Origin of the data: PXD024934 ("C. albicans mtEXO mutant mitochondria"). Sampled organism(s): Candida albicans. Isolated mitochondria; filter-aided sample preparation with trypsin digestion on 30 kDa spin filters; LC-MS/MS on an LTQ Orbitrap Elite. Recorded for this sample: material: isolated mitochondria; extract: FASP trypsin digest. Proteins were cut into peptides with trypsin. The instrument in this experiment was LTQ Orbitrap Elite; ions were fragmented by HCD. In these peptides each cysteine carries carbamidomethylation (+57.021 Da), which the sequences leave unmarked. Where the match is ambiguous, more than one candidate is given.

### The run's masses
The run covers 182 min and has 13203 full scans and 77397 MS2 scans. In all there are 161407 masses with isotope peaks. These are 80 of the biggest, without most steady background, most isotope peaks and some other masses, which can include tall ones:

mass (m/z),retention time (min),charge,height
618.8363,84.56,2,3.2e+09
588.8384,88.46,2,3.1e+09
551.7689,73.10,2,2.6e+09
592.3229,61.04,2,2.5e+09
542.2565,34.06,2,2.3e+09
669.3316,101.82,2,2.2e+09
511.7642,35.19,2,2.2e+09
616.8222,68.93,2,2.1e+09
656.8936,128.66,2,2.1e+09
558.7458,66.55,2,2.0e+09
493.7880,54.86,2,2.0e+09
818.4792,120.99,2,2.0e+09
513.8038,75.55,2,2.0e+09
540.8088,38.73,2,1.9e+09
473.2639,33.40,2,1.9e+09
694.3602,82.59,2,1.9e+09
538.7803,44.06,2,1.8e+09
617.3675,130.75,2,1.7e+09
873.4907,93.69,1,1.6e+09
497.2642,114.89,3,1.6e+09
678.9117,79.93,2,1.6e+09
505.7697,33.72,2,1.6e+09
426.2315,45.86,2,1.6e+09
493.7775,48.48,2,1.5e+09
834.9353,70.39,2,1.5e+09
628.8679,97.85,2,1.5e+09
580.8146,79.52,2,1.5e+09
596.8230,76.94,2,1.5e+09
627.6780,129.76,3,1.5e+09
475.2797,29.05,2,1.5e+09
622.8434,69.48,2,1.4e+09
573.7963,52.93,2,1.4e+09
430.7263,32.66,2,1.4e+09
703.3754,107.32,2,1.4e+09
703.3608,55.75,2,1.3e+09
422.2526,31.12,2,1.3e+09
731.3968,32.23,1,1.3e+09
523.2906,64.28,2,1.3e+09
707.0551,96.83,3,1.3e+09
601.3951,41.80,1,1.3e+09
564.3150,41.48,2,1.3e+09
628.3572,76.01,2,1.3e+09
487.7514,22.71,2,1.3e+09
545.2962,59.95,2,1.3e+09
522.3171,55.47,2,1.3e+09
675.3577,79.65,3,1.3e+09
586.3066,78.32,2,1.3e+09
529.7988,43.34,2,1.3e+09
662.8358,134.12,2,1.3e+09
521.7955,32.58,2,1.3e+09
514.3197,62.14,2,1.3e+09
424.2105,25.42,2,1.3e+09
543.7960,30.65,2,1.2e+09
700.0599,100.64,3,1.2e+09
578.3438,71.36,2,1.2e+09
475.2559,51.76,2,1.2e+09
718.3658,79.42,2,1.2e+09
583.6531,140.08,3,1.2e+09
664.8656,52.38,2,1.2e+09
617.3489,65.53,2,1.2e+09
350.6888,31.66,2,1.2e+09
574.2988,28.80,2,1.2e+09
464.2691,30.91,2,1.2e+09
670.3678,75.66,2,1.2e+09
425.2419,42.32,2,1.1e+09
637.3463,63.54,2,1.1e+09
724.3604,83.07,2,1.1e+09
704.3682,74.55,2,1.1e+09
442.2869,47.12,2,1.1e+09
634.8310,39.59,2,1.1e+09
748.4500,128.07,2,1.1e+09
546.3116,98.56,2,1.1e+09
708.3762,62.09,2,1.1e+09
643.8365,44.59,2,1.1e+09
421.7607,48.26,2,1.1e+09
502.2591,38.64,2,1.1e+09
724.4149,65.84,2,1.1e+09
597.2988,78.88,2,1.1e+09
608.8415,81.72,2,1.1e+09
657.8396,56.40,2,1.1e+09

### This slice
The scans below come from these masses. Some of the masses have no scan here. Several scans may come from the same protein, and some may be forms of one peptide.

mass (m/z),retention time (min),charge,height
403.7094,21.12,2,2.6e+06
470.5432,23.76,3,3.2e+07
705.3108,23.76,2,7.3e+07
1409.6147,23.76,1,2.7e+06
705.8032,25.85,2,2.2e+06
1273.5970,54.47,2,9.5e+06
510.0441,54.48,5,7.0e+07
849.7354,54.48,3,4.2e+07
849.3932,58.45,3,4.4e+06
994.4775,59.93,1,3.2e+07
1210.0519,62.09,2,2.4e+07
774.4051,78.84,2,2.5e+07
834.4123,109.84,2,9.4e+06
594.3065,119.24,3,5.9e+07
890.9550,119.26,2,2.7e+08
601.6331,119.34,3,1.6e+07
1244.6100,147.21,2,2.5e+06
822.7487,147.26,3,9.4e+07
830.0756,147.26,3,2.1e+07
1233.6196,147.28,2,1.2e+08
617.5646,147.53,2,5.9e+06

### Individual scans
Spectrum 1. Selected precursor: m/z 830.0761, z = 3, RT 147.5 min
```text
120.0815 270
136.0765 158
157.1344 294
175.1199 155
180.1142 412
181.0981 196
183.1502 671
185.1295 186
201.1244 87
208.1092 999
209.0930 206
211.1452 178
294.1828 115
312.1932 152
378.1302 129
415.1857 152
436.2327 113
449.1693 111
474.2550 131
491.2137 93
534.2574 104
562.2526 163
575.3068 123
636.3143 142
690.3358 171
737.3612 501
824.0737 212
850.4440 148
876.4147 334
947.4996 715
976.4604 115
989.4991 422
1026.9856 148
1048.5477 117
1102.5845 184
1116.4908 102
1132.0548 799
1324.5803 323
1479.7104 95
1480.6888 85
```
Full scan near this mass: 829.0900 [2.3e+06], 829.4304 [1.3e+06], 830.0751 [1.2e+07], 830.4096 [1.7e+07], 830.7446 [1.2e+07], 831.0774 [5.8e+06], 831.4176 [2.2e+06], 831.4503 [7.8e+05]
Putative peptide: QPPITFELYDDVTPITAENFR with a sodium ion in place of a proton (+21.982 Da) (unlocalised)
Chance of being right: 90%
Other contenders: n/a
Protein: Peptidyl-prolyl cis-trans isomerase (CPR3, Q5ALM6)
Matched peaks: {"y1": 175.1199, "y3": 436.2327, "y5": 636.3143, "y6": 737.3612, "y7": 850.4440, "y8": 947.4996, "y8++": 474.2550, "y9": 1048.5477, "y16++": 976.4604, "y17++": 1026.9856, "y19++": 1132.0548, "b2-H2O": 208.1092, "b2-NH3": 209.0930, "b11-NH3": 1324.5803, "precursor-H2O+++": 824.0737, "internal-PI-CO": 183.1502, "internal-VT": 201.1244, "internal-PI": 211.1452, "internal-PIT-H2O": 294.1828, "internal-PIT": 312.1932, "Imm-F": 120.0815, "Imm-Y": 136.0765}

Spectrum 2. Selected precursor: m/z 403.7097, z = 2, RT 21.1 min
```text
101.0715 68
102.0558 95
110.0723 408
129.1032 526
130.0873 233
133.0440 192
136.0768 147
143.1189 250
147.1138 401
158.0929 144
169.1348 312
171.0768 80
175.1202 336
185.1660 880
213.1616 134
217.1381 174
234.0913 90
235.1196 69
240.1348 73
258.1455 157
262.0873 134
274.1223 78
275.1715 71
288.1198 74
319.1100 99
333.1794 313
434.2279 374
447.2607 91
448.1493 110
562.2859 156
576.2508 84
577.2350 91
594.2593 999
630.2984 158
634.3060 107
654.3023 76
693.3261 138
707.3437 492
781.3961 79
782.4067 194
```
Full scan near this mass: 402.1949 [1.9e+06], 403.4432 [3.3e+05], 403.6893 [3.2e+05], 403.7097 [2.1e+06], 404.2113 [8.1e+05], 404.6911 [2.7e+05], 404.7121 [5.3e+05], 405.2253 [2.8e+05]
Putative peptide: VLCTGEK
Chance of being right: 99%
Other contenders: n/a
Protein: Peptidyl-prolyl cis-trans isomerase (CPR3, Q5ALM6)
Matched peaks: {"y1": 147.1138, "y3": 333.1794, "y4": 434.2279, "y5": 594.2593, "y6": 707.3437, "b2": 213.1616, "y1-H2O": 129.1032, "y1-NH3": 130.0873, "y2-H2O": 258.1455, "y5-H2O": 576.2508, "y5-NH3": 577.2350, "a2": 185.1660, "internal-CT-CO": 234.0913, "internal-CT": 262.0873, "internal-LC": 274.1223, "internal-TGE": 288.1198, "internal-CTG": 319.1100, "internal-CTGE": 448.1493, "Imm-E": 102.0558, "Imm-C(cam)": 133.0440}

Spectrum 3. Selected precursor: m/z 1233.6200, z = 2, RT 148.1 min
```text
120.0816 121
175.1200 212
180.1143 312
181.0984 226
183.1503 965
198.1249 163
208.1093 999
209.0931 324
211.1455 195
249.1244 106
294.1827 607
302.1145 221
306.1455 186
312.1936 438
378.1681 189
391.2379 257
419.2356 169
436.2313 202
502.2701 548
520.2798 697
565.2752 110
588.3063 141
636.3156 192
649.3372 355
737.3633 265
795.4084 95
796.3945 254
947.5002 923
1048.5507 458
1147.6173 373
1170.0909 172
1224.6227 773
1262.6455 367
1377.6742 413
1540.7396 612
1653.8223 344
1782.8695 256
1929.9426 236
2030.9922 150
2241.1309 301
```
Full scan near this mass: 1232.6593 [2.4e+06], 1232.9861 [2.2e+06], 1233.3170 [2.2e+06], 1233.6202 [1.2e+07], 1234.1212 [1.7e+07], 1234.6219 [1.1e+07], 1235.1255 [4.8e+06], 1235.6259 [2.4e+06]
Compared with scan 1, the neutral mass is about 21.98 Da lighter. The peaks in common include that scan's y1, y3, y5, y6, y8 and y9.
Putative peptide: QPPITFELYDDVTPITAENFR
Chance of being right: 99%
Other contenders: n/a
Protein: Peptidyl-prolyl cis-trans isomerase (CPR3, Q5ALM6)
Matched peaks: {"y1": 175.1200, "y3": 436.2313, "y4": 565.2752, "y5": 636.3156, "y6": 737.3633, "y8": 947.5002, "y9": 1048.5507, "y10": 1147.6173, "y11": 1262.6455, "y12": 1377.6742, "y13": 1540.7396, "y14": 1653.8223, "y15": 1782.8695, "y16": 1929.9426, "y19": 2241.1309, "b18": 2030.9922, "b2-H2O": 208.1093, "b2-NH3": 209.0931, "b3-NH3": 306.1455, "b4-NH3": 419.2356, "b5-NH3": 520.2798, "b7-H2O": 795.4084, "b7-NH3": 796.3945, "a2": 198.1249, "precursor-H2O++": 1224.6227, "internal-PI-CO": 183.1503, "internal-PI": 211.1455, "internal-TF": 249.1244, "internal-PIT-H2O": 294.1827, "internal-PIT": 312.1936, "internal-TFE": 378.1681, "internal-PITFE": 588.3063, "Imm-F": 120.0816}

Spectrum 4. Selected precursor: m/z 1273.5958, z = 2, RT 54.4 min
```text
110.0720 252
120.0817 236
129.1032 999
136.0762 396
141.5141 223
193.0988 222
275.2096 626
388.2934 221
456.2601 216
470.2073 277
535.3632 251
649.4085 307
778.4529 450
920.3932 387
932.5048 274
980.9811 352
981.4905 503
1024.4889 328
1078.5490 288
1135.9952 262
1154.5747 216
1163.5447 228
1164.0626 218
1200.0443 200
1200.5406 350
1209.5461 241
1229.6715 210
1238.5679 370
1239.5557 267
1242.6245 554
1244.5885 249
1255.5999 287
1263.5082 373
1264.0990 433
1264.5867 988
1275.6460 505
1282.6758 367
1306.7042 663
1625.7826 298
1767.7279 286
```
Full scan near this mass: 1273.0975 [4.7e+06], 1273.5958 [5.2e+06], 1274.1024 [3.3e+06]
Putative peptide: GYGGYSPTHNNDKFNDENFIKK picked at isotope +1
Chance of being right: 99%
Other contenders: n/a
Protein: Peptidyl-prolyl cis-trans isomerase (CPR3, Q5ALM6)
Matched peaks: {"y2": 275.2096, "y3": 388.2934, "y4": 535.3632, "y5": 649.4085, "y6": 778.4529, "y9": 1154.5747, "y10": 1282.6758, "y13": 1625.7826, "y16++": 980.9811, "y17++": 1024.4889, "y21++": 1244.5885, "b9": 920.3932, "b12": 1263.5082, "b16": 1767.7279, "b20++": 1135.9952, "b21++": 1200.0443, "y1-H2O": 129.1032, "a2": 193.0988, "precursor-H2O++": 1264.0990, "precursor-NH3++": 1264.5867, "Imm-H": 110.0720, "Imm-F": 120.0817, "Imm-Y": 136.0762, "y16++ M+1": 981.4905, "b21++ M+1": 1200.5406}

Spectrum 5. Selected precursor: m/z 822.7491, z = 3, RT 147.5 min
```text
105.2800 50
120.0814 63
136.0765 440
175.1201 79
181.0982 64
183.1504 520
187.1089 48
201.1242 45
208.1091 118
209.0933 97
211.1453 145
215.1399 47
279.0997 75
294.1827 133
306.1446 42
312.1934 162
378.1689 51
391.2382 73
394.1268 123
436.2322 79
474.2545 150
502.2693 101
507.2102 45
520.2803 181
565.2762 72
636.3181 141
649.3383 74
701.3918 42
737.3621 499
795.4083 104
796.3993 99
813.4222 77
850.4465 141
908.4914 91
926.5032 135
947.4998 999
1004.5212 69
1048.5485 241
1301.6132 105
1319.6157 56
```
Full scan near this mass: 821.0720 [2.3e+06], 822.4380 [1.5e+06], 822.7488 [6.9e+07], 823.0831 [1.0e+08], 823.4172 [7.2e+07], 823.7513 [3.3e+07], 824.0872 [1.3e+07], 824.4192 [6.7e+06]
Same neutral mass as scan 3, at another charge. The peaks in common include scan 3's y1, y3, y4, y5, y6, y8 and y9.
Putative peptide: QPPITFELYDDVTPITAENFR
Chance of being right: 99%
Other contenders: n/a
Protein: Peptidyl-prolyl cis-trans isomerase (CPR3, Q5ALM6)
Matched peaks: {"y1": 175.1201, "y3": 436.2322, "y4": 565.2762, "y5": 636.3181, "y6": 737.3621, "y7": 850.4465, "y8": 947.4998, "y8++": 474.2545, "y9": 1048.5485, "b7": 813.4222, "b8": 926.5032, "b11": 1319.6157, "b2-H2O": 208.1091, "b2-NH3": 209.0933, "b3-NH3": 306.1446, "b5-NH3": 520.2803, "b7-H2O": 795.4083, "b7-NH3": 796.3993, "b8-H2O": 908.4914, "b11-H2O": 1301.6132, "internal-PI-CO": 183.1504, "internal-VT": 201.1242, "internal-PI": 211.1453, "internal-IT": 215.1399, "internal-YD": 279.0997, "internal-PIT-H2O": 294.1827, "internal-PIT": 312.1934, "internal-TFE": 378.1689, "internal-YDD": 394.1268, "internal-LYDD": 507.2102, "internal-PITFEL": 701.3918, "Imm-F": 120.0814, "Imm-Y": 136.0765}

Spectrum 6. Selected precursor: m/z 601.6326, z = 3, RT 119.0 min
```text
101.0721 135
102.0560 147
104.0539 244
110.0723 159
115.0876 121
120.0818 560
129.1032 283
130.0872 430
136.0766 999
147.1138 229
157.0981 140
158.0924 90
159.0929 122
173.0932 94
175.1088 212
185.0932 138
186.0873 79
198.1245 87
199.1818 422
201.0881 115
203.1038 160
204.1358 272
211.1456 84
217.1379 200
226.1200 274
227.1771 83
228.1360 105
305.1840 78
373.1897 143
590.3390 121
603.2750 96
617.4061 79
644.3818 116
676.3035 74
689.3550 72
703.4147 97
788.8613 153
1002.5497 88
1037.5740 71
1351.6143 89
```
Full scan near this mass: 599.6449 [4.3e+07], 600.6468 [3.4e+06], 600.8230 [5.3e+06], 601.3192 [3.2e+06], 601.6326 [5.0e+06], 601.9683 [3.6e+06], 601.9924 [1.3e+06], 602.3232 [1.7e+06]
Putative peptide: IIPQFMLQGGDFETGK, carrying a sodium ion in place of a proton (+21.982 Da) at an undetermined site
Chance of being right: 40%
Other contenders: none of these - 60%
Protein: Peptidyl-prolyl cis-trans isomerase (CPR3, Q5ALM6), if the peptide is right
Matched peaks: {"y1": 147.1138, "y2": 204.1358, "y3": 305.1840, "y5": 603.2750, "y12": 1351.6143, "y12++": 676.3035, "y14++": 788.8613, "b2": 227.1771, "y1-H2O": 129.1032, "y1-NH3": 130.0872, "a2": 199.1818, "internal-PQF": 373.1897, "Imm-Q": 101.0721, "Imm-M": 104.0539, "Imm-F": 120.0818}

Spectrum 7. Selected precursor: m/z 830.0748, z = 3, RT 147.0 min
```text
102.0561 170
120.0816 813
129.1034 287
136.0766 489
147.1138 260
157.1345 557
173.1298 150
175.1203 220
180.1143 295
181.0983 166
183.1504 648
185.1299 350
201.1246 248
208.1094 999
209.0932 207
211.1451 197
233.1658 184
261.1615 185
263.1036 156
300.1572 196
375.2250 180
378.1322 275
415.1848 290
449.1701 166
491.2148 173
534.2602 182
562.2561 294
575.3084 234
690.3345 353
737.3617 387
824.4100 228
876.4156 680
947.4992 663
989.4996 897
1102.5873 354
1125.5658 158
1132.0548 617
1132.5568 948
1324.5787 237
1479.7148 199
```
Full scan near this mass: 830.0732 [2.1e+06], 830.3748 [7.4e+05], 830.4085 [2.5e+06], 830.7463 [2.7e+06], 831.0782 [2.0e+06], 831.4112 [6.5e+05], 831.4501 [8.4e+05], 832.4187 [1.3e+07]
Putative peptide: QPPITFELYDDVTPITAENFR, carrying a sodium ion in place of a proton (+21.982 Da) at an undetermined site
Chance of being right: 40%
Other contenders: none of these - 60%
Protein: Peptidyl-prolyl cis-trans isomerase (CPR3, Q5ALM6), if the peptide is right
Matched peaks: {"y1": 175.1203, "y6": 737.3617, "y8": 947.4992, "y19++": 1132.0548, "b2-H2O": 208.1094, "b2-NH3": 209.0932, "b11-NH3": 1324.5787, "precursor-NH3+++": 824.4100, "Imm-E": 102.0561, "Imm-F": 120.0816, "Imm-Y": 136.0766, "y19++ M+1": 1132.5568}

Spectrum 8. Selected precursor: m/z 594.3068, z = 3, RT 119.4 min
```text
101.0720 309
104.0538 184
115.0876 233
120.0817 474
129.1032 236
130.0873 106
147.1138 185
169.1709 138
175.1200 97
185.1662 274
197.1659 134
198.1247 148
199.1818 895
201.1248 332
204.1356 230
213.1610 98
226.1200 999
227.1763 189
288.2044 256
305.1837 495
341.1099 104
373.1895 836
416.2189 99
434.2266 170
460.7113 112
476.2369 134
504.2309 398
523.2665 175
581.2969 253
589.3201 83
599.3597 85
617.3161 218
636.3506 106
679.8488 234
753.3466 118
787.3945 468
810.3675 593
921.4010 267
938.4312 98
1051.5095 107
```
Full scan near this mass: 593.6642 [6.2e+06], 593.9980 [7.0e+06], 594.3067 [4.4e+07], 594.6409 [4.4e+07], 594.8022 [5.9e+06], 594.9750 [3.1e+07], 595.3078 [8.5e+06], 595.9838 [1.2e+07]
Putative peptide: IIPQFMLQGGDFETGK
Chance of being right: 99%
Other contenders: n/a
Protein: Peptidyl-prolyl cis-trans isomerase (CPR3, Q5ALM6)
Matched peaks: {"y1": 147.1138, "y2": 204.1356, "y3": 305.1837, "y4": 434.2266, "y5": 581.2969, "y7": 753.3466, "y8": 810.3675, "y9": 938.4312, "y10": 1051.5095, "b2": 227.1763, "b5": 599.3597, "y1-H2O": 129.1032, "y1-NH3": 130.0873, "y4-H2O": 416.2189, "y9-NH3": 921.4010, "y9-H2O++": 460.7113, "a2": 199.1818, "internal-PQ-CO": 198.1247, "internal-PQ": 226.1200, "internal-PQF": 373.1895, "internal-PQFM": 504.2309, "internal-PQFML": 617.3161, "Imm-Q": 101.0720, "Imm-M": 104.0538, "Imm-F": 120.0817}

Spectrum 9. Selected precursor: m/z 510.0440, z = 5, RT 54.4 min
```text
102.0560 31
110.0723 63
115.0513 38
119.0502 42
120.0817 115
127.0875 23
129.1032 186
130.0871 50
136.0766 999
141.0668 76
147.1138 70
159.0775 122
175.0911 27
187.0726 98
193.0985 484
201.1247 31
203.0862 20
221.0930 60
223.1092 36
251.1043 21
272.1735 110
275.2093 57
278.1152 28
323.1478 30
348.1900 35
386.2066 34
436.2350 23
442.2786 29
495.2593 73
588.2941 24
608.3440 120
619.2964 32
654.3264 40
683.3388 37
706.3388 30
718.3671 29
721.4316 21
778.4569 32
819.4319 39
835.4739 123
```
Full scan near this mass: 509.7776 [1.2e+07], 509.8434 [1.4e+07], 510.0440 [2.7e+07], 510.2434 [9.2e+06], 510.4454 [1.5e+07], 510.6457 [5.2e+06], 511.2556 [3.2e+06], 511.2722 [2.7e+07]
Putative peptide: GYGGYSPTHNNDKFNDENFIKK picked at isotope +1
Chance of being right: 85%
Other contenders: none of these - 15%
Protein: Peptidyl-prolyl cis-trans isomerase (CPR3, Q5ALM6)
Matched peaks: {"y1": 147.1138, "y2": 275.2093, "y6": 778.4569, "y14+++": 588.2941, "y16+++": 654.3264, "y17+++": 683.3388, "b2": 221.0930, "b3": 278.1152, "y1-H2O": 129.1032, "y1-NH3": 130.0871, "y8-H2O++": 495.2593, "b2-H2O": 203.0862, "a2": 193.0985, "internal-GG": 115.0513, "internal-YS-CO": 223.1092, "internal-YS": 251.1043, "Imm-E": 102.0560, "Imm-H": 110.0723, "Imm-F": 120.0817, "Imm-Y": 136.0766}

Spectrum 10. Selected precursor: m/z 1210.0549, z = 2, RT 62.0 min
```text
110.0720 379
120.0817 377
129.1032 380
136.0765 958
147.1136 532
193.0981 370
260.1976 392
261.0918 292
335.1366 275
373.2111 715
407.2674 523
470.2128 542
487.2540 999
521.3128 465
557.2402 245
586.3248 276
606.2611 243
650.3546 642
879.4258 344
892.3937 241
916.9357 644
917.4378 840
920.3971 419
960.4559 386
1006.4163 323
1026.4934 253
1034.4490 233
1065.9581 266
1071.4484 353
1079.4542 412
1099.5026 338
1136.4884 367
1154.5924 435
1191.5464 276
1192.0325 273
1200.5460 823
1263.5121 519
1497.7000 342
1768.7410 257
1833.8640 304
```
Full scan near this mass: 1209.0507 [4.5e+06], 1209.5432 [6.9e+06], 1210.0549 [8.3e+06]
Putative peptide: GYGGYSPTHNNDKFNDENFIK picked at isotope +2
Chance of being right: 99%
Other contenders: n/a
Protein: Peptidyl-prolyl cis-trans isomerase (CPR3, Q5ALM6)
Matched peaks: {"y1": 147.1136, "y2": 260.1976, "y3": 407.2674, "y4": 521.3128, "y5": 650.3546, "y7": 879.4258, "y8": 1026.4934, "y9": 1154.5924, "y12": 1497.7000, "y15++": 916.9357, "y16++": 960.4559, "b4": 335.1366, "b9": 920.3971, "b10": 1034.4490, "b12": 1263.5121, "b19++": 1079.4542, "y1-H2O": 129.1032, "a2": 193.0981, "a9": 892.3937, "precursor-NH3++": 1200.5460, "Imm-H": 110.0720, "Imm-F": 120.0817, "Imm-Y": 136.0765, "y15++ M+1": 917.4378}

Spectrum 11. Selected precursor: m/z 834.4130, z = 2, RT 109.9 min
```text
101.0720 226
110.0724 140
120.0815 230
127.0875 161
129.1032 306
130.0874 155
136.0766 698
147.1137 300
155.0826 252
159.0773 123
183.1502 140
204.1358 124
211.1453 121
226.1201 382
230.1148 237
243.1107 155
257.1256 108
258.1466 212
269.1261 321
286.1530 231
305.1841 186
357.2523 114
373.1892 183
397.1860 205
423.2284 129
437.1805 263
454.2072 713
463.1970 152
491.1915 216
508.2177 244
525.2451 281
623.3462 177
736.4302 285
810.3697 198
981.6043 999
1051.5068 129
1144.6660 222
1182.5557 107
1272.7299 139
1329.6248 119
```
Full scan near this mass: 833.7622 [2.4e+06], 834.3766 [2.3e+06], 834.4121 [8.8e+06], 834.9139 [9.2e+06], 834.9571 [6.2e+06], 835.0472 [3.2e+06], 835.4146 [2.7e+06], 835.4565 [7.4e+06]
Compared with scan 8, the neutral mass is about 113.09 Da lighter. Shared peaks include scan 8's y1, y2, y3, y8 and y10.
Putative peptide: IPQFMLQGGDFETGK
Chance of being right: 99%
Other contenders: n/a
Protein: Peptidyl-prolyl cis-trans isomerase (CPR3, Q5ALM6)
Matched peaks: {"y1": 147.1137, "y2": 204.1358, "y3": 305.1841, "y8": 810.3697, "y10": 1051.5068, "y11": 1182.5557, "y12": 1329.6248, "b2": 211.1453, "y1-H2O": 129.1032, "y1-NH3": 130.0874, "a2": 183.1502, "Imm-Q": 101.0720, "Imm-F": 120.0815}

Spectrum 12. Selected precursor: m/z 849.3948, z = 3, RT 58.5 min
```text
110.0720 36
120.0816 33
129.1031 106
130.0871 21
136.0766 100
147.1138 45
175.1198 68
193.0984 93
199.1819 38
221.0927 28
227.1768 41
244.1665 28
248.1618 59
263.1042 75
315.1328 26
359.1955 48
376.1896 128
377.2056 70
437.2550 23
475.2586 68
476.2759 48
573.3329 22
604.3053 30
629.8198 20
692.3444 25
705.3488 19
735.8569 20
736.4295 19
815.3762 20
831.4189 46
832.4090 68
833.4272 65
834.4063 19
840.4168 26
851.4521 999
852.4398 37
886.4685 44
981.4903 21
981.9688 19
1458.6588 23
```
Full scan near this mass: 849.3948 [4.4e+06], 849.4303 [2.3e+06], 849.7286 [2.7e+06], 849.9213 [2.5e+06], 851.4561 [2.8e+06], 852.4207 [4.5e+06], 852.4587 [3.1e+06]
Putative peptide: GYGGYSPTHN[Deamidated]NDKFNDENFIKK
Chance of being right: 15%
Other contenders: GYGGYSPTHNN[Deamidated]DKFNDENFIKK - 10%; GYGGYSPTHNNDKFNDEN[Deamidated]FIKK - 10%; GYGGYSPTHNNDKFN[Deamidated]DENFIKK - 10%; none of these - 55%
The site of the modification is ambiguous.
Protein: Peptidyl-prolyl cis-trans isomerase (CPR3, Q5ALM6), if the peptide is right
Matched peaks, assuming the first: {"y1": 147.1138, "y16++": 981.4903, "b2": 221.0927, "y1-H2O": 129.1031, "y1-NH3": 130.0871, "a2": 193.0984, "Imm-H": 110.0720, "Imm-F": 120.0816, "Imm-Y": 136.0766}

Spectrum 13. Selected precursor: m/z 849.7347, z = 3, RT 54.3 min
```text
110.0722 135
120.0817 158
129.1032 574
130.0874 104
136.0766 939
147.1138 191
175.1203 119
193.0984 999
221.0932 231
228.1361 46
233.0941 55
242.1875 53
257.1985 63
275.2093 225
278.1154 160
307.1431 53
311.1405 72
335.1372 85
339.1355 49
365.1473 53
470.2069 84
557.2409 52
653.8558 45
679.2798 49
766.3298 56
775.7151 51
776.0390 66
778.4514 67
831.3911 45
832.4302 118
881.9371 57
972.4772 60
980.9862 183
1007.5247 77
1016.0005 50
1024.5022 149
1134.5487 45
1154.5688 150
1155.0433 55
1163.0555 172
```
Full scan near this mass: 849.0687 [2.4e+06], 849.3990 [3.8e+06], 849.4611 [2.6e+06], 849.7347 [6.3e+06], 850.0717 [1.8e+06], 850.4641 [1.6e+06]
Putative peptide: GYGGYSPTHNNDKFNDENFIKK picked at isotope +2
Chance of being right: 99%
Other contenders: n/a
Protein: Peptidyl-prolyl cis-trans isomerase (CPR3, Q5ALM6)
Matched peaks: {"y1": 147.1138, "y2": 275.2093, "y6": 778.4514, "y8": 1007.5247, "y14++": 881.9371, "y16++": 980.9862, "y17++": 1024.5022, "y19++": 1134.5487, "y20++": 1163.0555, "b2": 221.0932, "b3": 278.1154, "b4": 335.1372, "y1-H2O": 129.1032, "y1-NH3": 130.0874, "y2-H2O": 257.1985, "y16-NH3++": 972.4772, "a2": 193.0984, "a4": 307.1431, "internal-IK": 242.1875, "internal-GGYS": 365.1473, "internal-PTHNND": 679.2798, "Imm-H": 110.0722, "Imm-F": 120.0817, "Imm-Y": 136.0766}

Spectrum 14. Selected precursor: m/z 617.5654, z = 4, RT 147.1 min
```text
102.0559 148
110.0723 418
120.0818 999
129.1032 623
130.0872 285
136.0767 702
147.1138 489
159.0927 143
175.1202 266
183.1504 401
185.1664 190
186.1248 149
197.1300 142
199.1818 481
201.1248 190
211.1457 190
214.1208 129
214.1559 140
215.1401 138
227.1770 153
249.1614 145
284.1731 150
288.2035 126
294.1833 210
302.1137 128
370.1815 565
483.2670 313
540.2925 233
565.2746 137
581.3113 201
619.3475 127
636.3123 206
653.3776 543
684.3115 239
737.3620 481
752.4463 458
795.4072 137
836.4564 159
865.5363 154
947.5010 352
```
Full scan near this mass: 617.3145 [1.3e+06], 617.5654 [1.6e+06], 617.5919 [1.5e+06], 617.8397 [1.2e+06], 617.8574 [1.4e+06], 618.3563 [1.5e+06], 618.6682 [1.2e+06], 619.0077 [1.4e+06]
Putative peptide: QPPITFELYDDVTPITAENFR picked at isotope +1
Chance of being right: 90%
Other contenders: n/a
Protein: Peptidyl-prolyl cis-trans isomerase (CPR3, Q5ALM6)
Matched peaks: {"y1": 175.1202, "y4": 565.2746, "y5": 636.3123, "y6": 737.3620, "y8": 947.5010, "b7-H2O": 795.4072, "Imm-E": 102.0559, "Imm-F": 120.0818, "Imm-Y": 136.0767}

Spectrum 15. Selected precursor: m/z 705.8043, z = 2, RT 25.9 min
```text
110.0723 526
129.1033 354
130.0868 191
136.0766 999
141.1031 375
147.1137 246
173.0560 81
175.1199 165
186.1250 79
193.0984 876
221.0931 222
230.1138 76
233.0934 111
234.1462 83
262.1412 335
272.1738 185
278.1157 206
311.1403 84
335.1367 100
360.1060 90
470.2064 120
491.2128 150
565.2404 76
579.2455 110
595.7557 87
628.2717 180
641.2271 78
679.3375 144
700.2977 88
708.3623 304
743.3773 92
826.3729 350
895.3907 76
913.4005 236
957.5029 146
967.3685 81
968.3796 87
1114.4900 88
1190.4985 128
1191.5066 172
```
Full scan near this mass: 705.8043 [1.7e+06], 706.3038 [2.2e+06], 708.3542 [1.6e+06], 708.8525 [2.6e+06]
Putative peptide: GYGGYSPTHNN[Deamidated]DK
Chance of being right: 65%
Other contenders: GYGGYSPTHN[Deamidated]NDK - 30%
The site of the modification is ambiguous.
Protein: Peptidyl-prolyl cis-trans isomerase (CPR3, Q5ALM6)
Matched peaks, assuming the first: {"y1": 147.1137, "y2": 262.1412, "y4": 491.2128, "y5": 628.2717, "y7": 826.3729, "y8": 913.4005, "y11++": 595.7557, "b2": 221.0931, "b3": 278.1157, "b4": 335.1367, "y1-H2O": 129.1033, "y1-NH3": 130.0868, "y8-H2O": 895.3907, "a2": 193.0984, "internal-PTHNN[Deamidated]": 565.2404, "Imm-H": 110.0723, "Imm-Y": 136.0766}

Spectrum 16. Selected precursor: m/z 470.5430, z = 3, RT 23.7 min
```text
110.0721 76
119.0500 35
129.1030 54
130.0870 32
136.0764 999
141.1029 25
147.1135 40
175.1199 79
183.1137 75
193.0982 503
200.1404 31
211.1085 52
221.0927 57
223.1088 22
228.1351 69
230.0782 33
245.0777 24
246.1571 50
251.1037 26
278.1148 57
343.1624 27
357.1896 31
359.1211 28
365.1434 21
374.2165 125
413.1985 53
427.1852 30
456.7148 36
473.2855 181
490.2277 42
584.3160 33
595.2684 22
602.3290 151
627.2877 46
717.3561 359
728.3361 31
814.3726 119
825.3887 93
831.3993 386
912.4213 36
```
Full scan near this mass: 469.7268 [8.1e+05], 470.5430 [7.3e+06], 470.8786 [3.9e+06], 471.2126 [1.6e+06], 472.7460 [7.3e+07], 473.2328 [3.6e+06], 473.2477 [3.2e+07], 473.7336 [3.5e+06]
Putative peptide: GYGGYSPTHNNDK
Chance of being right: 99%
Other contenders: n/a
Protein: Peptidyl-prolyl cis-trans isomerase (CPR3, Q5ALM6)
Matched peaks: {"y1": 147.1135, "y4": 490.2277, "y5": 627.2877, "y6": 728.3361, "y7": 825.3887, "y7++": 413.1985, "y8": 912.4213, "y8++": 456.7148, "y11++": 595.2684, "b2": 221.0927, "b3": 278.1148, "y1-H2O": 129.1030, "y1-NH3": 130.0870, "a2": 193.0982, "internal-YS-CO": 223.1088, "internal-ND": 230.0782, "internal-YS": 251.1037, "Imm-H": 110.0721, "Imm-Y": 136.0764}

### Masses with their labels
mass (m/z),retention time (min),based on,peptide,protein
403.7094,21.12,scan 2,VLCTGEK,CPR3
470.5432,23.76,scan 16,GYGGYSPTHNNDK,CPR3
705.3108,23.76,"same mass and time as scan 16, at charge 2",GYGGYSPTHNNDK,CPR3
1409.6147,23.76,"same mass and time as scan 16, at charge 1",GYGGYSPTHNNDK,CPR3
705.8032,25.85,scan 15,GYGGYSPTHNN[Deamidated]DK (site uncertain),CPR3
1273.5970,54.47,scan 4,GYGGYSPTHNNDKFNDENFIKK picked at isotope +1,CPR3
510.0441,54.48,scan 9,GYGGYSPTHNNDKFNDENFIKK picked at isotope +1,CPR3
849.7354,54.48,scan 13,GYGGYSPTHNNDKFNDENFIKK picked at isotope +2,CPR3
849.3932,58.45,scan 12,GYGGYSPTHN[Deamidated]NDKFNDENFIKK (only a guess),"CPR3, if the peptide is right"
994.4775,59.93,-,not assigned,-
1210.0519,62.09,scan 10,GYGGYSPTHNNDKFNDENFIK picked at isotope +2,CPR3
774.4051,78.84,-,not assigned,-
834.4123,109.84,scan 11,IPQFMLQGGDFETGK,CPR3
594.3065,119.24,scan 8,IIPQFMLQGGDFETGK,CPR3
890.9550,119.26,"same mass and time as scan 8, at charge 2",IIPQFMLQGGDFETGK,CPR3
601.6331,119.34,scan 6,"IIPQFMLQGGDFETGK and a sodium ion in place of a proton (+21.982 Da), position not fixed by the fragments (only a guess)","CPR3, if the peptide is right"
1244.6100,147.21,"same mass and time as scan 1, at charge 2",QPPITFELYDDVTPITAENFR with a sodium ion in place of a proton (+21.982 Da); the site is not settled,CPR3
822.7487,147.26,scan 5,QPPITFELYDDVTPITAENFR,CPR3
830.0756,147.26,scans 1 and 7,QPPITFELYDDVTPITAENFR + a sodium ion in place of a proton (+21.982 Da) (site open),CPR3
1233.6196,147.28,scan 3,QPPITFELYDDVTPITAENFR,CPR3
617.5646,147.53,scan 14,QPPITFELYDDVTPITAENFR picked at isotope +1,CPR3

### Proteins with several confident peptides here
- Scans 1, 2, 3, 4, 5, 8, 9, 10, 11, 13, 14, 15 and 16: 7 peptides of Peptidyl-prolyl cis-trans isomerase (CPR3, Q5ALM6). These scans cover residues 40-67 and 79-116 of its 191 residues. Scans 6, 7 and 12 may belong here too.